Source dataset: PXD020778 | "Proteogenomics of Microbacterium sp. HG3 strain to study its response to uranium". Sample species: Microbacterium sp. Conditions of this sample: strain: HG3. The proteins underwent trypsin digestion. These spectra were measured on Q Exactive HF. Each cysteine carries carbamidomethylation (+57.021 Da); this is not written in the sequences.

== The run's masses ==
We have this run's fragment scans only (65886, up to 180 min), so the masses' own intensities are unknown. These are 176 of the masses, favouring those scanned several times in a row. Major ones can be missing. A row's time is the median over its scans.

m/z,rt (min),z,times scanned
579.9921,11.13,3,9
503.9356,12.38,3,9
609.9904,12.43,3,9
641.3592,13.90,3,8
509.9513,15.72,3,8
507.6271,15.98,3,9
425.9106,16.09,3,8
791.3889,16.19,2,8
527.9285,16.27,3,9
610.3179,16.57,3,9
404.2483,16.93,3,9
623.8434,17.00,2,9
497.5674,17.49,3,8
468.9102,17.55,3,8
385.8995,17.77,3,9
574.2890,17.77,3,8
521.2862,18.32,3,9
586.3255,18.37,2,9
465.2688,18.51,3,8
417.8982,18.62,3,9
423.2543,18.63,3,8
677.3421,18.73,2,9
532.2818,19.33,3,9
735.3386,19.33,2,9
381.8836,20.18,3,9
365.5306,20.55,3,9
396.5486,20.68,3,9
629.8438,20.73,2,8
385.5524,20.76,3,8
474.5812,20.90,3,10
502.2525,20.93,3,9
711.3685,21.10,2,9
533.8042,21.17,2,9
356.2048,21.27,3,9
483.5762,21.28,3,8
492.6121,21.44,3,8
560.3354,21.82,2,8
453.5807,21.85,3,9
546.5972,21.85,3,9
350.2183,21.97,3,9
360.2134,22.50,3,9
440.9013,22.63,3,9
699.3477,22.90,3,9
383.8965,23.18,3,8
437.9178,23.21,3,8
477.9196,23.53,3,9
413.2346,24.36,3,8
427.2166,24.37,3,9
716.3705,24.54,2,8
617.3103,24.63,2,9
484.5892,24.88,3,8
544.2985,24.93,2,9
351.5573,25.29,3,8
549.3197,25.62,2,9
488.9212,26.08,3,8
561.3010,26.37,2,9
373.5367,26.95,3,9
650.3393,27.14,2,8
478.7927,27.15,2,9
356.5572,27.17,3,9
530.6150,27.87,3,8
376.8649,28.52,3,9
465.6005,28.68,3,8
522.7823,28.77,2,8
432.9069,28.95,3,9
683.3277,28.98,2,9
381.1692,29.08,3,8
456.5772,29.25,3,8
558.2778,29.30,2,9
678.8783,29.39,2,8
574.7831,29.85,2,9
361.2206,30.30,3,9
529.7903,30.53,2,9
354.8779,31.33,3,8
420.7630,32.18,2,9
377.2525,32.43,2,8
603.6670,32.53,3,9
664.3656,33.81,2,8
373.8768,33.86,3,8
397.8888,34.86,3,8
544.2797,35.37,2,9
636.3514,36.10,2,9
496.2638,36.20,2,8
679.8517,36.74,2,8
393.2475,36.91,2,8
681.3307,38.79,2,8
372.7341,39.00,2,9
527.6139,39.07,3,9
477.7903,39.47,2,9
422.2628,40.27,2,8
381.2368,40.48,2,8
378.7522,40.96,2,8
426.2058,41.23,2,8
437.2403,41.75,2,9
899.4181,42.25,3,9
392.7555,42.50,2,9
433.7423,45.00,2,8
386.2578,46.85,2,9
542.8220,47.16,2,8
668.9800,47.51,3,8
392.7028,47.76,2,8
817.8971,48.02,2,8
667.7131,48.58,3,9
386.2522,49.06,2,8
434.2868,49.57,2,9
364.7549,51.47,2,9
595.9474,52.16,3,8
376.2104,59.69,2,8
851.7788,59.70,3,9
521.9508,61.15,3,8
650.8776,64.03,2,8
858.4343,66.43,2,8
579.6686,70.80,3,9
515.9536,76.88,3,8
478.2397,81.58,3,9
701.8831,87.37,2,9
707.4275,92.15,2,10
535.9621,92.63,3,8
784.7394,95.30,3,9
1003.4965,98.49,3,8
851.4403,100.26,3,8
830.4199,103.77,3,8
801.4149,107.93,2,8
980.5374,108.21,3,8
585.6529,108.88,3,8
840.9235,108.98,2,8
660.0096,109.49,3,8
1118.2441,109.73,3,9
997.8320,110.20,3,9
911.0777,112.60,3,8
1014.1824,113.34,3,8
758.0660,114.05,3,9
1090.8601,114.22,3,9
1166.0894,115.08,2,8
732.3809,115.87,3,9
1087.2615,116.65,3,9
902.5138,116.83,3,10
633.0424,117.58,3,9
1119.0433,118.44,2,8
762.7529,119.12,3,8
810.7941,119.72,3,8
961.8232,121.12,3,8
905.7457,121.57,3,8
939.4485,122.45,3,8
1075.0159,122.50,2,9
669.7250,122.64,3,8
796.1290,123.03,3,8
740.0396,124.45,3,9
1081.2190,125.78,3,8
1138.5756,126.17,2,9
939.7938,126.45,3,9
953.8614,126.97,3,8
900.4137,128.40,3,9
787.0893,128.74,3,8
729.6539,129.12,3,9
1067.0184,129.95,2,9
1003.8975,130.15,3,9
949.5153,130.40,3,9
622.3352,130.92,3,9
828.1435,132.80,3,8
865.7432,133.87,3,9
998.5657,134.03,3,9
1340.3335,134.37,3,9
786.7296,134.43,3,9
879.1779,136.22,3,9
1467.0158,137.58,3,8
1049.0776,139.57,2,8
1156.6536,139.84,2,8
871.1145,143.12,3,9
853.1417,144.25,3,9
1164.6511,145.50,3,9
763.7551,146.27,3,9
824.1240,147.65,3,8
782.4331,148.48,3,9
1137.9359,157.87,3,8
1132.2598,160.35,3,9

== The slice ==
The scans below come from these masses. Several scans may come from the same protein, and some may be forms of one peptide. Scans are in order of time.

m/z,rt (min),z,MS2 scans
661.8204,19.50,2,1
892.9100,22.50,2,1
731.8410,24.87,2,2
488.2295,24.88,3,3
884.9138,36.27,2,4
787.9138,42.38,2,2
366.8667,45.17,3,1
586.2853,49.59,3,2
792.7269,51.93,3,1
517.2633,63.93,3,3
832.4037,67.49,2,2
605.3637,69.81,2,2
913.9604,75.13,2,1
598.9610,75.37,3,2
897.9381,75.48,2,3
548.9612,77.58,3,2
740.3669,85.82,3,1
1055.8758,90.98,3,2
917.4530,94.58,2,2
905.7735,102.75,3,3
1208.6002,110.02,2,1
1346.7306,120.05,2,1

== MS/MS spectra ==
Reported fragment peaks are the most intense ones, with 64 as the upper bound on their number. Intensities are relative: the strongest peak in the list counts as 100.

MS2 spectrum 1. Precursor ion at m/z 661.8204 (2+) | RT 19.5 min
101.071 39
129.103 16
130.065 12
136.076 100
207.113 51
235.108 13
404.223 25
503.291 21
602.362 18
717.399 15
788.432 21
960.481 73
Peak identities: 404.223 y4, 503.291 y5, 602.362 y6, 717.399 y7, 788.432 y8, 960.481 y10, 235.108 b2, 207.113 a2, 101.071 immonium Q, 136.076 immonium Y
Putative peptide: YAQGDADVVAASR 0.99

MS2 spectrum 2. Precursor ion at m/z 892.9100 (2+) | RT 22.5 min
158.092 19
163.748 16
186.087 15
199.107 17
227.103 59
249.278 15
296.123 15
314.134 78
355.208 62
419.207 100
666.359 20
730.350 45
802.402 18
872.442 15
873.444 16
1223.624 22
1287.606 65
Peak identities: 419.207 y3, 730.350 y6, 872.442 y8, 186.087 b2, 355.208 y3-CH4SO, 666.359 y6-CH4SO, 158.092 a2, 296.123 internal PES-H2O, 314.134 internal PES, 873.444 y8 isotope
Putative peptide: NAPESPSTEAAPVDPM[+15.9949]R 0.90

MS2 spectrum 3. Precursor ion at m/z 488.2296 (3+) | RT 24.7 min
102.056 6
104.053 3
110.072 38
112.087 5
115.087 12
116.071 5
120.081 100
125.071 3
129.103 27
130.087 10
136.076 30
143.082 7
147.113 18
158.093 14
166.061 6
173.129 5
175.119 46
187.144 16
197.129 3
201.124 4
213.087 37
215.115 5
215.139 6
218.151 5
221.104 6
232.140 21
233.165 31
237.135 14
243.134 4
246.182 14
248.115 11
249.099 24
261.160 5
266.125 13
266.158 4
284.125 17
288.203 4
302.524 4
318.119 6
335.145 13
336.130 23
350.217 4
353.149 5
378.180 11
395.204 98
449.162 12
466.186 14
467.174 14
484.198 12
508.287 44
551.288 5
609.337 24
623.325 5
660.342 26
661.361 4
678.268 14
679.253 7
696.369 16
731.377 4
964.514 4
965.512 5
Peak identities: 175.119 y1, 232.140 y2, 395.204 y3, 508.287 y4, 609.337 y5, 696.369 y6, 266.125 b2, 484.198 b4, 158.093 y1-NH3, 215.115 y2-NH3, 378.180 y3-NH3, 248.115 b2-H2O, 249.099 b2-NH3, 335.145 b3-H2O, 336.130 b3-NH3, 466.186 b4-H2O, 467.174 b4-NH3, 678.268 b6-H2O, 679.253 b6-NH3, 187.144 internal TI-CO, 197.129 internal TI-H2O, 213.087 internal PD, 215.139 internal TI, 284.125 internal PDA, 104.053 immonium M, 110.072 immonium H, 112.087 immonium R-NH3, 136.076 immonium Y
Putative peptide: QHSMPDASTIYGR 0.99

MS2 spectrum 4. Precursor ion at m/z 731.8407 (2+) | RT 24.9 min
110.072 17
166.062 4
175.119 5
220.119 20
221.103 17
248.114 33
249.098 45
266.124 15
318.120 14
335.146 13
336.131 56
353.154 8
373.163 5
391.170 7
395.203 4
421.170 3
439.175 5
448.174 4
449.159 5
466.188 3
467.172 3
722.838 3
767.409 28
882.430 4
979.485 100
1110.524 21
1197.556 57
Same neutral mass as scan 3, in a different charge state and at about the same time. Recurring here: that scan's b2, y1 and y3.
Peak identities: 175.119 y1, 395.203 y3, 767.409 y7, 882.430 y8, 979.485 y9, 1110.524 y10, 1197.556 y11, 266.124 b2, 353.154 b3, 248.114 b2-H2O, 249.098 b2-NH3, 335.146 b3-H2O, 336.131 b3-NH3, 466.188 b4-H2O, 467.172 b4-NH3, 722.838 parent-H2O(2+), 110.072 immonium H
Putative peptide: QHSMPDASTIYGR 0.99

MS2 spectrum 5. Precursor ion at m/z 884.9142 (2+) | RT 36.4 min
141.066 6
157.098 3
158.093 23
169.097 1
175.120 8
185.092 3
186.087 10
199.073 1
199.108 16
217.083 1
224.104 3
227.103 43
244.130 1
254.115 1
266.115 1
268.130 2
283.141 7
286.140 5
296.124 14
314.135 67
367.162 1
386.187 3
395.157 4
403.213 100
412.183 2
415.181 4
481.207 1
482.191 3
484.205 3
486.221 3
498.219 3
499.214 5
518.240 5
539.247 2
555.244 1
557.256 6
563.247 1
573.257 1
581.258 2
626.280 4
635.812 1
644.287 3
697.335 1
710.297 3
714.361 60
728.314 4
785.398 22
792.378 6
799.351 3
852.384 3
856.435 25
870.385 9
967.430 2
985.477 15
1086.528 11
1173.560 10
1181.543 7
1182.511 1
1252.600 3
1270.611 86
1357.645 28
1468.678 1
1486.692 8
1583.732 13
Compared with scan 2, this peptide measures about 15.99 Da lighter. Shared peaks include scan 2's b2. Moved by the same mass: scan 2's y3 to 403.213, y6 to 714.361, y8 to 856.435.
Peak identities: 175.120 y1, 403.213 y3, 518.240 y4, 714.361 y6, 785.398 y7, 856.435 y8, 985.477 y9, 1086.528 y10, 1173.560 y11, 1270.611 y12, 635.812 y12(2+), 1357.645 y13, 1486.692 y14, 1583.732 y15, 792.378 y15(2+), 186.087 b2, 283.141 b3, 412.183 b4, 499.214 b5, 386.187 y3-NH3, 697.335 y6-NH3, 1252.600 y12-H2O, 1468.678 y14-H2O, 266.115 b3-NH3, 395.157 b4-NH3, 481.207 b5-H2O, 482.191 b5-NH3, 158.093 a2, 157.098 internal SP-CO, 169.097 internal AP, 185.092 internal SP, 199.073 internal ES-H2O, 199.108 internal PE-CO, 217.083 internal ES, 227.103 internal PE, 268.130 internal PST-H2O, 286.140 internal PST, 296.124 internal PES-H2O, 314.135 internal PES, 415.181 internal PSTE, 486.221 internal PSTEA, 498.219 internal PESPS, 557.256 internal PSTEAA
Putative peptide: NAPESPSTEAAPVDPMR 0.99

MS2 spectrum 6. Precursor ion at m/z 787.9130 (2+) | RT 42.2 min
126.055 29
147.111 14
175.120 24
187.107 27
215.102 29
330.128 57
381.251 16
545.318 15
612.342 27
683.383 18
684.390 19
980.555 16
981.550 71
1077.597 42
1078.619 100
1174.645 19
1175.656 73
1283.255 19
Peak identities: 175.120 y1, 612.342 y6, 683.383 y7, 980.555 y10, 1077.597 y11, 1174.645 y12, 215.102 b2, 330.128 b3, 187.107 a2
Putative peptide: DVDAPPPSIAPTPAAR 0.99

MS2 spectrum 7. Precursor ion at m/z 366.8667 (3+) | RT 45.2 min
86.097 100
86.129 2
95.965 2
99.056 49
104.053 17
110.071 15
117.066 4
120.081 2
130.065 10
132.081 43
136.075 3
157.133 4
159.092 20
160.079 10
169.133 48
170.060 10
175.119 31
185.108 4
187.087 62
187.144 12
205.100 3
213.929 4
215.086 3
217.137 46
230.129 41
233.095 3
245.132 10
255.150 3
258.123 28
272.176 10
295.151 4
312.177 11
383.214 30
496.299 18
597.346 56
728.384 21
Peak identities: 175.119 y1, 312.177 y2, 383.214 y3, 496.299 y4, 597.346 y5, 728.384 y6, 258.123 b2, 295.151 y2-NH3, 230.129 a2, 205.100 internal MT-CO, 215.086 internal MT-H2O, 217.137 internal IM-CO, 233.095 internal MT, 245.132 internal IM, 86.097 immonium L/I, 104.053 immonium M, 110.071 immonium H, 159.092 immonium W
Putative peptide: AWIMTIAHR 0.98
From: ECF RNA polymerase sigma factor SigK (sigK, A0ACD4B3U3, Microbacterium maritypicum)

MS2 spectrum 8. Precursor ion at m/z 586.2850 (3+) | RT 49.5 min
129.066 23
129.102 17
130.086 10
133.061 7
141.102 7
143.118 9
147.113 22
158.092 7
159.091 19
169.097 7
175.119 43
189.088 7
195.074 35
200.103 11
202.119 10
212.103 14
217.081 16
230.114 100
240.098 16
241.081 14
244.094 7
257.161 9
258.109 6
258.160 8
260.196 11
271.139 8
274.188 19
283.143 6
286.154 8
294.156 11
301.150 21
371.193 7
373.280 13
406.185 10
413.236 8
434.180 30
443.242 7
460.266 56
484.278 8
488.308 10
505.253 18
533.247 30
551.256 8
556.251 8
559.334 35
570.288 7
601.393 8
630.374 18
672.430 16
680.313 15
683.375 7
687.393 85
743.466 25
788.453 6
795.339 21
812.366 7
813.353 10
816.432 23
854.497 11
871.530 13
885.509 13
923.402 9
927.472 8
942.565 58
Peak identities: 175.119 y1, 274.188 y2, 460.266 y3, 559.334 y4, 630.374 y5, 687.393 y6, 816.432 y7, 258.109 b2, 551.256 b5, 813.353 b7, 158.092 y1-NH3, 257.161 y2-NH3, 443.242 y3-NH3, 927.472 y8-NH3, 240.098 b2-H2O, 241.081 b2-NH3, 434.180 b4-H2O, 533.247 b5-H2O, 680.313 b6-H2O, 795.339 b7-H2O, 923.402 b8-H2O, 230.114 a2, 129.066 internal GA, 244.094 internal DQ, 258.160 internal VW-CO, 286.154 internal VW, 294.156 internal GHV, 159.091 immonium W
Putative peptide: EQGHVFDQEGAVWVR 0.99
Probably mixed in: TQAQAAIDLIK (2+), giving 147.113 y1, 260.196 y2, 301.150 b3, 373.280 y3, 488.308 y4, 601.393 y5, 672.430 y6, 743.466 y7, 871.530 y8, 942.565 y9

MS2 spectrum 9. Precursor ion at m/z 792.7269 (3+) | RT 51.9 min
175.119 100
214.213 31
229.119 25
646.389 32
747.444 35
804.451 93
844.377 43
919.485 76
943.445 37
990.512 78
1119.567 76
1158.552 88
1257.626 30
Peak identities: 175.119 y1, 646.389 y6, 747.444 y7, 804.451 y8, 919.485 y9, 990.512 y10, 1119.567 y11, 844.377 b8, 943.445 b9, 1158.552 b12, 1257.626 b13, 229.119 internal VE
Putative peptide: GVEDRASEVGSAVEADGTTASIVR 0.90

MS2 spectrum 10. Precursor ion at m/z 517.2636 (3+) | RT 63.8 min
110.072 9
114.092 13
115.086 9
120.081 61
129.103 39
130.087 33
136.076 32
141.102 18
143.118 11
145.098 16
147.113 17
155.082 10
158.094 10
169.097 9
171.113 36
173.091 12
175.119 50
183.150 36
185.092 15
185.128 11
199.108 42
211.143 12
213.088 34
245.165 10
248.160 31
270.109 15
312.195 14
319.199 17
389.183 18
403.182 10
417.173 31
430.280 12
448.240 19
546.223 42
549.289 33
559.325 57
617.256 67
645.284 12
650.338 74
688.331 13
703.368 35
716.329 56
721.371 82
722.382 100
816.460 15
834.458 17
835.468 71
Peak identities: 147.113 y1, 248.160 y2, 319.199 y3, 448.240 y4, 549.289 y5, 650.338 y6, 721.371 y7, 834.458 y8, 169.097 b2, 617.256 b6, 716.329 b7, 129.103 y1-H2O, 130.087 y1-NH3, 703.368 y7-H2O, 141.102 a2, 688.331 a7, 145.098 internal AT-CO, 155.082 internal AT-H2O, 173.091 internal AT, 185.092 internal PD-CO, 185.128 internal LA, 213.088 internal PD, 270.109 internal PDG, 403.182 internal ATTE, 546.223 internal PDGFE, 645.284 internal PDGFEV, 120.081 immonium F
Putative peptide: APDGFEVLATTEATK 0.99

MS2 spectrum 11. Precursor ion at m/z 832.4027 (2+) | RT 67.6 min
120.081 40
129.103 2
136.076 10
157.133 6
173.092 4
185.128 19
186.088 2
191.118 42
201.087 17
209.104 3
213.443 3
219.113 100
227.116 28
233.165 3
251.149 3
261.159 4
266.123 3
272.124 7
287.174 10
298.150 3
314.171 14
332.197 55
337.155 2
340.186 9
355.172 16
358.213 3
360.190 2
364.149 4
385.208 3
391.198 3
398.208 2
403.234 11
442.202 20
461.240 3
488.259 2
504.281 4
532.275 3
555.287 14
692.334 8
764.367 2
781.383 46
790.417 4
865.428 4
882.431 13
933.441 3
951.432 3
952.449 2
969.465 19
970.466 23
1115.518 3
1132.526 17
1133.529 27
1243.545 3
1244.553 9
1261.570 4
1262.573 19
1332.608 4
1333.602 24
Peak identities: 227.116 y2, 298.150 y3, 355.172 y4, 442.202 y5, 555.287 y6, 781.383 y8, 391.198 y8(2+), 882.431 y9, 969.465 y10, 1132.526 y11, 1261.570 y12, 1332.608 y13, 219.113 b2, 332.197 b3, 403.234 b4, 532.275 b5, 209.104 y2-H2O, 764.367 b7-H2O, 191.118 a2, 504.281 a5, 157.133 internal LA-CO, 173.092 internal AE-CO, 185.128 internal LA, 201.087 internal AE, 233.165 internal FL-CO, 261.159 internal FL, 266.123 internal GAH, 314.171 internal LAE, 340.186 internal PEL, 364.149 internal AEY, 461.240 internal FLAE, 120.081 immonium F, 136.076 immonium Y, 970.466 y10 isotope
Putative peptide: AFLAEYSTPELSGAHA 0.99

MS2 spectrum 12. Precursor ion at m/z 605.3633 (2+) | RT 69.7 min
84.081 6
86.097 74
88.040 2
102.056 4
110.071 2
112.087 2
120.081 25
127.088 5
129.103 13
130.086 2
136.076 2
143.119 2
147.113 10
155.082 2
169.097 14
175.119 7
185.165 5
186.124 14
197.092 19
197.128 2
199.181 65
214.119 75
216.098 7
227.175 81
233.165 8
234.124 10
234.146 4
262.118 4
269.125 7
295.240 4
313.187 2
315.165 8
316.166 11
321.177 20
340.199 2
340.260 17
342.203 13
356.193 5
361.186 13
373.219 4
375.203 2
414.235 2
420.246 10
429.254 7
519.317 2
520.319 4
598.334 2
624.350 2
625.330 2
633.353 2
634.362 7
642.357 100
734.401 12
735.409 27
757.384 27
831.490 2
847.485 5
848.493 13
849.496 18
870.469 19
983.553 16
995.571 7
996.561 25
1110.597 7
Peak identities: 175.119 y1, 373.219 y3, 642.357 y6, 757.384 y7, 870.469 y8, 983.553 y9, 227.175 b2, 340.260 b3, 356.193 y3-NH3, 624.350 y6-H2O, 625.330 y6-NH3, 199.181 a2, 169.097 internal AP, 342.203 internal LLD, 86.097 immonium L/I, 88.040 immonium D, 112.087 immonium R-NH3
Putative peptide: LLLLDPTAPTR 0.99

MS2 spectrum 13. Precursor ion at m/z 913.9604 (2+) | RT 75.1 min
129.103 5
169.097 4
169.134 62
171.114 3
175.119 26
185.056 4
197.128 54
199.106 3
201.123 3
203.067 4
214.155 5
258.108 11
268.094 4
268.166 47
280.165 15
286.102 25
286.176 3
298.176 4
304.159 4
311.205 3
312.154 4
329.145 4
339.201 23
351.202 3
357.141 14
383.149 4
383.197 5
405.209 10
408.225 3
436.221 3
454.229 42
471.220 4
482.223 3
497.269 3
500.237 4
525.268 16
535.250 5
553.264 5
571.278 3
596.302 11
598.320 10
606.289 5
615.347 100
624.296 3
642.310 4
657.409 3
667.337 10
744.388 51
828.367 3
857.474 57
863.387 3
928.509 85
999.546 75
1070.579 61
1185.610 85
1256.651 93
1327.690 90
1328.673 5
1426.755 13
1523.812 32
Peak identities: 175.119 y1, 304.159 y2, 405.209 y3, 615.347 y5, 744.388 y6, 857.474 y7, 928.509 y8, 999.546 y9, 1070.579 y10, 1185.610 y11, 1256.651 y12, 1327.690 y13, 1426.755 y14, 1523.812 y15, 203.067 b2, 500.237 b5, 571.278 b6, 642.310 b7, 828.367 b9, 598.320 y5-NH3, 185.056 b2-H2O, 286.102 b3-H2O, 482.223 b5-H2O, 553.264 b6-H2O, 624.296 b7-H2O, 169.134 internal PV-CO, 171.114 internal VA, 197.128 internal PV, 199.106 internal TP, 258.108 internal AAD, 268.166 internal PVA, 280.165 internal TPV-H2O, 298.176 internal TPV, 329.145 internal AADA, 339.201 internal PVAA, 454.229 internal PVAAD, 525.268 internal PVAADA
Putative peptide: DSTPVAADAAALEPLTER 0.99
From: DNA-binding response regulator (MLI01_31300, A0A4Y4B8N9, Microbacterium maritypicum)

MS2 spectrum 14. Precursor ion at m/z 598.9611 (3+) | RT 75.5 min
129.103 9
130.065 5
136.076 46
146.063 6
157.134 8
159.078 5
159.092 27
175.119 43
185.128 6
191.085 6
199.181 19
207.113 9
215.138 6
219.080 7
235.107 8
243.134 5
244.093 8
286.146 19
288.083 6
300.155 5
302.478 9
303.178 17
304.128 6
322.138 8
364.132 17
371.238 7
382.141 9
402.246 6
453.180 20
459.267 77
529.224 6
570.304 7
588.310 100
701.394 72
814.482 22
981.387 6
Peak identities: 175.119 y1, 303.178 y2, 402.246 y3, 459.267 y4, 588.310 y5, 701.394 y6, 814.482 y7, 219.080 b2, 382.141 b3, 453.180 b4, 570.304 y5-H2O, 364.132 b3-H2O, 191.085 a2, 157.134 internal AL-CO, 185.128 internal AL, 207.113 internal YA-CO, 215.138 internal LE-CO, 235.107 internal YA, 243.134 internal LE, 244.093 internal DQ, 288.083 internal GDD, 300.155 internal LEG, 304.128 internal SYA-H2O, 322.138 internal SYA, 136.076 immonium Y
Putative peptide: MSYALGDDQLLEGVQR 0.99

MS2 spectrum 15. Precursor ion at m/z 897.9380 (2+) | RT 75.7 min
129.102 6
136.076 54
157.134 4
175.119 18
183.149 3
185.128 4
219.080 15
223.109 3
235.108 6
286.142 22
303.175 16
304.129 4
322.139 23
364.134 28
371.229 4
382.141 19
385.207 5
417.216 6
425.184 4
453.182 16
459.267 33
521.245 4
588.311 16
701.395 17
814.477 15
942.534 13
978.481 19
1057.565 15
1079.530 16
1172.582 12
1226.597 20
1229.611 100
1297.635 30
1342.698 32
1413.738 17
The same neutral mass as scan 14, in a different charge state and at about the same time. Shared peaks include scan 14's b3, b4, y1, y2, y4, y5, y6 and y7.
Peak identities: 175.119 y1, 303.175 y2, 459.267 y4, 588.311 y5, 701.395 y6, 814.477 y7, 942.534 y8, 1057.565 y9, 1172.582 y10, 1229.611 y11, 1342.698 y12, 1413.738 y13, 219.080 b2, 382.141 b3, 453.182 b4, 364.134 b3-H2O, 425.184 a4, 157.134 internal AL-CO, 185.128 internal AL, 235.108 internal YA, 286.142 internal LGD, 304.129 internal SYA-H2O, 322.139 internal SYA, 136.076 immonium Y
Putative peptide: MSYALGDDQLLEGVQR 0.99

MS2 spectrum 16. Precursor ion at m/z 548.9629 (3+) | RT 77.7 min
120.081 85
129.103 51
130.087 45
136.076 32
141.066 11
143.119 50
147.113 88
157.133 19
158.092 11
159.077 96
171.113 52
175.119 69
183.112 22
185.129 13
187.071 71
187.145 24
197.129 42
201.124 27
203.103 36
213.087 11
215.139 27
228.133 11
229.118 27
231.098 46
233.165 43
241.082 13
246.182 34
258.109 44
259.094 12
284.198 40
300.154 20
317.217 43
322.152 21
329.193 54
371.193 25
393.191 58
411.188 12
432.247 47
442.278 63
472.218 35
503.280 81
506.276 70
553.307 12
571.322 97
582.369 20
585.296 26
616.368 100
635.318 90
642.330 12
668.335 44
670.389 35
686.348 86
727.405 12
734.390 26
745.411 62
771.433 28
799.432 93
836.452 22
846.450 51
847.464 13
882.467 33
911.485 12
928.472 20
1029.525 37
Peak identities: 147.113 y1, 246.182 y2, 317.217 y3, 432.247 y4, 503.280 y5, 616.368 y6, 745.411 y7, 846.450 y8, 187.071 b2, 472.218 b4, 585.296 b5, 686.348 b6, 799.432 b7, 1029.525 b9, 129.103 y1-H2O, 130.087 y1-NH3, 727.405 y7-H2O, 668.335 b6-H2O, 882.467 b8-H2O, 159.077 a2, 771.433 a7, 157.133 internal LA-CO, 185.129 internal LA, 187.145 internal LT-CO, 197.129 internal LT-H2O, 203.103 internal TE-CO, 213.087 internal TE-H2O, 215.139 internal LT, 231.098 internal TE, 258.109 internal ADA, 300.154 internal LAD, 371.193 internal LADA
Putative peptide: DAERLTLTELADAVK 0.99
Probably mixed in: VALLNAAEEVELAM[+15.9949]R (3+), giving 171.113 b2, 175.119 y1, 284.198 b3, 322.152 y2, 393.191 y3, 506.276 y4, 635.318 y5, 734.390 y6, 911.485 b9

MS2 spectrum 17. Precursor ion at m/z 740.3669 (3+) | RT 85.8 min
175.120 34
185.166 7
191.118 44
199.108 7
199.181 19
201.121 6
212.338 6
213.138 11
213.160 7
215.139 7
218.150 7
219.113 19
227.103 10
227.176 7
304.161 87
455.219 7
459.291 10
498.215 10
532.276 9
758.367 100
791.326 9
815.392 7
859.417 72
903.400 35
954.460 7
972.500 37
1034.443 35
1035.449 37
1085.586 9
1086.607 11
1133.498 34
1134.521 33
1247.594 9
Peak identities: 175.120 y1, 304.161 y2, 532.276 y4, 758.367 y6, 859.417 y7, 972.500 y8, 1085.586 y9, 498.215 b4, 903.400 b7, 1034.443 b8, 1133.498 b9, 185.166 internal VI-CO, 199.108 internal TP, 199.181 internal IL-CO, 213.160 internal VI, 215.139 internal LT, 227.103 internal PE, 227.176 internal IL, 1035.449 b8 isotope
Putative peptide: MTHQYELMVILTPEIDER with an M+1 precursor 0.90
From: 30S ribosomal protein S6 (rpsF, A0ACD4B662, Microbacterium maritypicum)

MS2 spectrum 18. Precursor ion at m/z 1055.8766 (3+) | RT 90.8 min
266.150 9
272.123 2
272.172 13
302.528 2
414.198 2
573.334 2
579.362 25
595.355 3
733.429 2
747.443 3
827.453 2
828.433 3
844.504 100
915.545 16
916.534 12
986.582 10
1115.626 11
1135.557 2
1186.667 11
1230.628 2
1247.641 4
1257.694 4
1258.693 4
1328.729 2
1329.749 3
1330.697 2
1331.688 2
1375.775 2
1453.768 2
Peak identities: none made
Putative peptide: unassigned

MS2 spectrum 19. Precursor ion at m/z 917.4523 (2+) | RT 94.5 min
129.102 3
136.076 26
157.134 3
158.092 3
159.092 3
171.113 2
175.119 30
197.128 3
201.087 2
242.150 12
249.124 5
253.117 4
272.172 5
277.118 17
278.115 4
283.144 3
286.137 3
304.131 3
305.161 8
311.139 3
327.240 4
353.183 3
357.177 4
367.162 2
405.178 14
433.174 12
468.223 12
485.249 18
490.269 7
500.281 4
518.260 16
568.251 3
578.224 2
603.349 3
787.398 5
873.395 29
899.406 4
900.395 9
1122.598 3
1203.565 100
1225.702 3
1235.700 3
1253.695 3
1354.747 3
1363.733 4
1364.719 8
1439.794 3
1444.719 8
Peak identities: 175.119 y1, 272.172 y2, 500.281 y4, 787.398 y7, 1203.565 y11, 1444.719 y14, 277.118 b2, 518.260 b5, 158.092 y1-NH3, 249.124 a2, 490.269 a5, 171.113 internal IG, 197.128 internal VP, 242.150 internal IGA
Putative peptide: FEIGAIPGFDATDEVPR 0.99

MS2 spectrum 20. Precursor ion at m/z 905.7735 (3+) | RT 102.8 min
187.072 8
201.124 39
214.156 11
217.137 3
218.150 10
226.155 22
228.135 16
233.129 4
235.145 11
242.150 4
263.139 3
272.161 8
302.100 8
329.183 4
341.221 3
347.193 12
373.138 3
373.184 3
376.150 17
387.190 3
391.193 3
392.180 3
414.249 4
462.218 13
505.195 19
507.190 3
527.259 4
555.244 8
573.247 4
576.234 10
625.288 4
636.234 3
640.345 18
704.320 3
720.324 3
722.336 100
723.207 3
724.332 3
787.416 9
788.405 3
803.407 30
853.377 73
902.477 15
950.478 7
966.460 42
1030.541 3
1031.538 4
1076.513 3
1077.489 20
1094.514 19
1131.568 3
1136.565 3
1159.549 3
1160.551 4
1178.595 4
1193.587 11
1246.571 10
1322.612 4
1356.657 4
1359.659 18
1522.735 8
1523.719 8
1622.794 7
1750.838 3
Peak identities: 218.150 y2, 347.193 y3, 462.218 y4, 625.288 y5, 722.336 y6, 853.377 y7, 966.460 y8, 1094.514 y9, 1193.587 y10, 1356.657 y11, 1136.565 y18(2+), 201.124 b2, 272.161 b3, 387.190 b4, 573.247 b6, 720.324 b7, 1131.568 b10, 1246.571 b11, 1359.659 b12, 1522.735 b13, 329.183 y3-H2O, 704.320 y6-H2O, 1076.513 y9-H2O, 1077.489 y9-NH3, 555.244 b6-H2O, 187.072 internal AD, 214.156 internal QI-CO, 226.155 internal PK, 228.135 internal VQ, 235.145 internal YV-CO, 242.150 internal QI, 263.139 internal YV, 302.100 internal DGE, 341.221 internal VQI, 373.138 internal ADGE, 376.150 internal PYD, 392.180 internal DLY, 505.195 internal PYDE, 507.190 internal MPYD, 527.259 internal PKWD, 576.234 internal PYDEA, 640.345 internal PKWDL, 803.407 internal PKWDLY
Putative peptide: SIADGEFPKWDLYVQIMPYDEAK 0.99

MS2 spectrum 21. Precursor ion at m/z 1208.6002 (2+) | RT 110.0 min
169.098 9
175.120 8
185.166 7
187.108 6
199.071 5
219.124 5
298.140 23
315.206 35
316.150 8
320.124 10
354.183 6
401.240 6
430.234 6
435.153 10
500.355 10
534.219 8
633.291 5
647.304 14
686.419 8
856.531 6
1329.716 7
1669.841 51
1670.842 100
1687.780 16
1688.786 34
Peak identities: 175.120 y1, 500.355 y4, 686.419 y6, 856.531 y8, 1669.841 y16, 647.304 b6, 185.166 a2, 320.124 internal DGF, 435.153 internal DGFD, 1670.842 y16 isotope
Putative peptide: VIDGFDVPDEGATQDAVADLLVR with an M+1 precursor 0.70 or VIDGFDVPEDGATQ[+0.9840]DAVADLIVR 0.10 or VIDGFDVPEDGATQDAVADLIVR with an M+1 precursor 0.05

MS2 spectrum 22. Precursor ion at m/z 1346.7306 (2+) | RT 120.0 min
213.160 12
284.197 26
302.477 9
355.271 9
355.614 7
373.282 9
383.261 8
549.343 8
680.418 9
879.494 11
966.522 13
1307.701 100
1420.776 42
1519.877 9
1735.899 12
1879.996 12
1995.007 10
Peak identities: 373.282 y3, 879.494 y9, 966.522 y10, 1307.701 y13, 1420.776 y14, 1519.877 y15, 1735.899 y17, 1879.996 y19, 1995.007 y20, 213.160 b2, 284.197 b3, 383.261 b4, 355.271 y3-H2O
Putative peptide: VLAVTTLDGSDTVLPMLSAGASGYLLK 0.90
From: DNA-binding response regulator (MLI01_31300, A0A4Y4B8N9, Microbacterium maritypicum)

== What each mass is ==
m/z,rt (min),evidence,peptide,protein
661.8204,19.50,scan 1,YAQGDADVVAASR,-
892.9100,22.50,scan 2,NAPESPSTEAAPVDPM[+15.9949]R,-
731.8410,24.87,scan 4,QHSMPDASTIYGR,-
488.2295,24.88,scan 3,QHSMPDASTIYGR,-
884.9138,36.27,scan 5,NAPESPSTEAAPVDPMR,-
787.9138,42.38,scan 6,DVDAPPPSIAPTPAAR,-
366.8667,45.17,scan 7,AWIMTIAHR,sigK
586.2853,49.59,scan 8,EQGHVFDQEGAVWVR,-
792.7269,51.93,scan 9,GVEDRASEVGSAVEADGTTASIVR,-
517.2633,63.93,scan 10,APDGFEVLATTEATK,-
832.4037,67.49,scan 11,AFLAEYSTPELSGAHA,-
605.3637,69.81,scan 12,LLLLDPTAPTR,-
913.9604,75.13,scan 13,DSTPVAADAAALEPLTER,DNA-binding response regulator (A0A4Y4B8N9)
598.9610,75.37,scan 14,MSYALGDDQLLEGVQR,-
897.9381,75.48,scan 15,MSYALGDDQLLEGVQR,-
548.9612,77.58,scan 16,DAERLTLTELADAVK,-
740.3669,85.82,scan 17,MTHQYELMVILTPEIDER with an M+1 precursor,rpsF
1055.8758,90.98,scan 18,not assigned,-
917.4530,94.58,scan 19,FEIGAIPGFDATDEVPR,-
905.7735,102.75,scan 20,SIADGEFPKWDLYVQIMPYDEAK,-
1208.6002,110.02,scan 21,VIDGFDVPDEGATQDAVADLLVR with an M+1 precursor (uncertain),-
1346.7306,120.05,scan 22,VLAVTTLDGSDTVLPMLSAGASGYLLK,DNA-binding response regulator (A0A4Y4B8N9)

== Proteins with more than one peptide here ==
- Scans 13 and 22: 2 peptides of DNA-binding response regulator (MLI01_31300, A0A4Y4B8N9, Microbacterium maritypicum). These scans cover residues 80-106 and 141-158 of its 218 residues.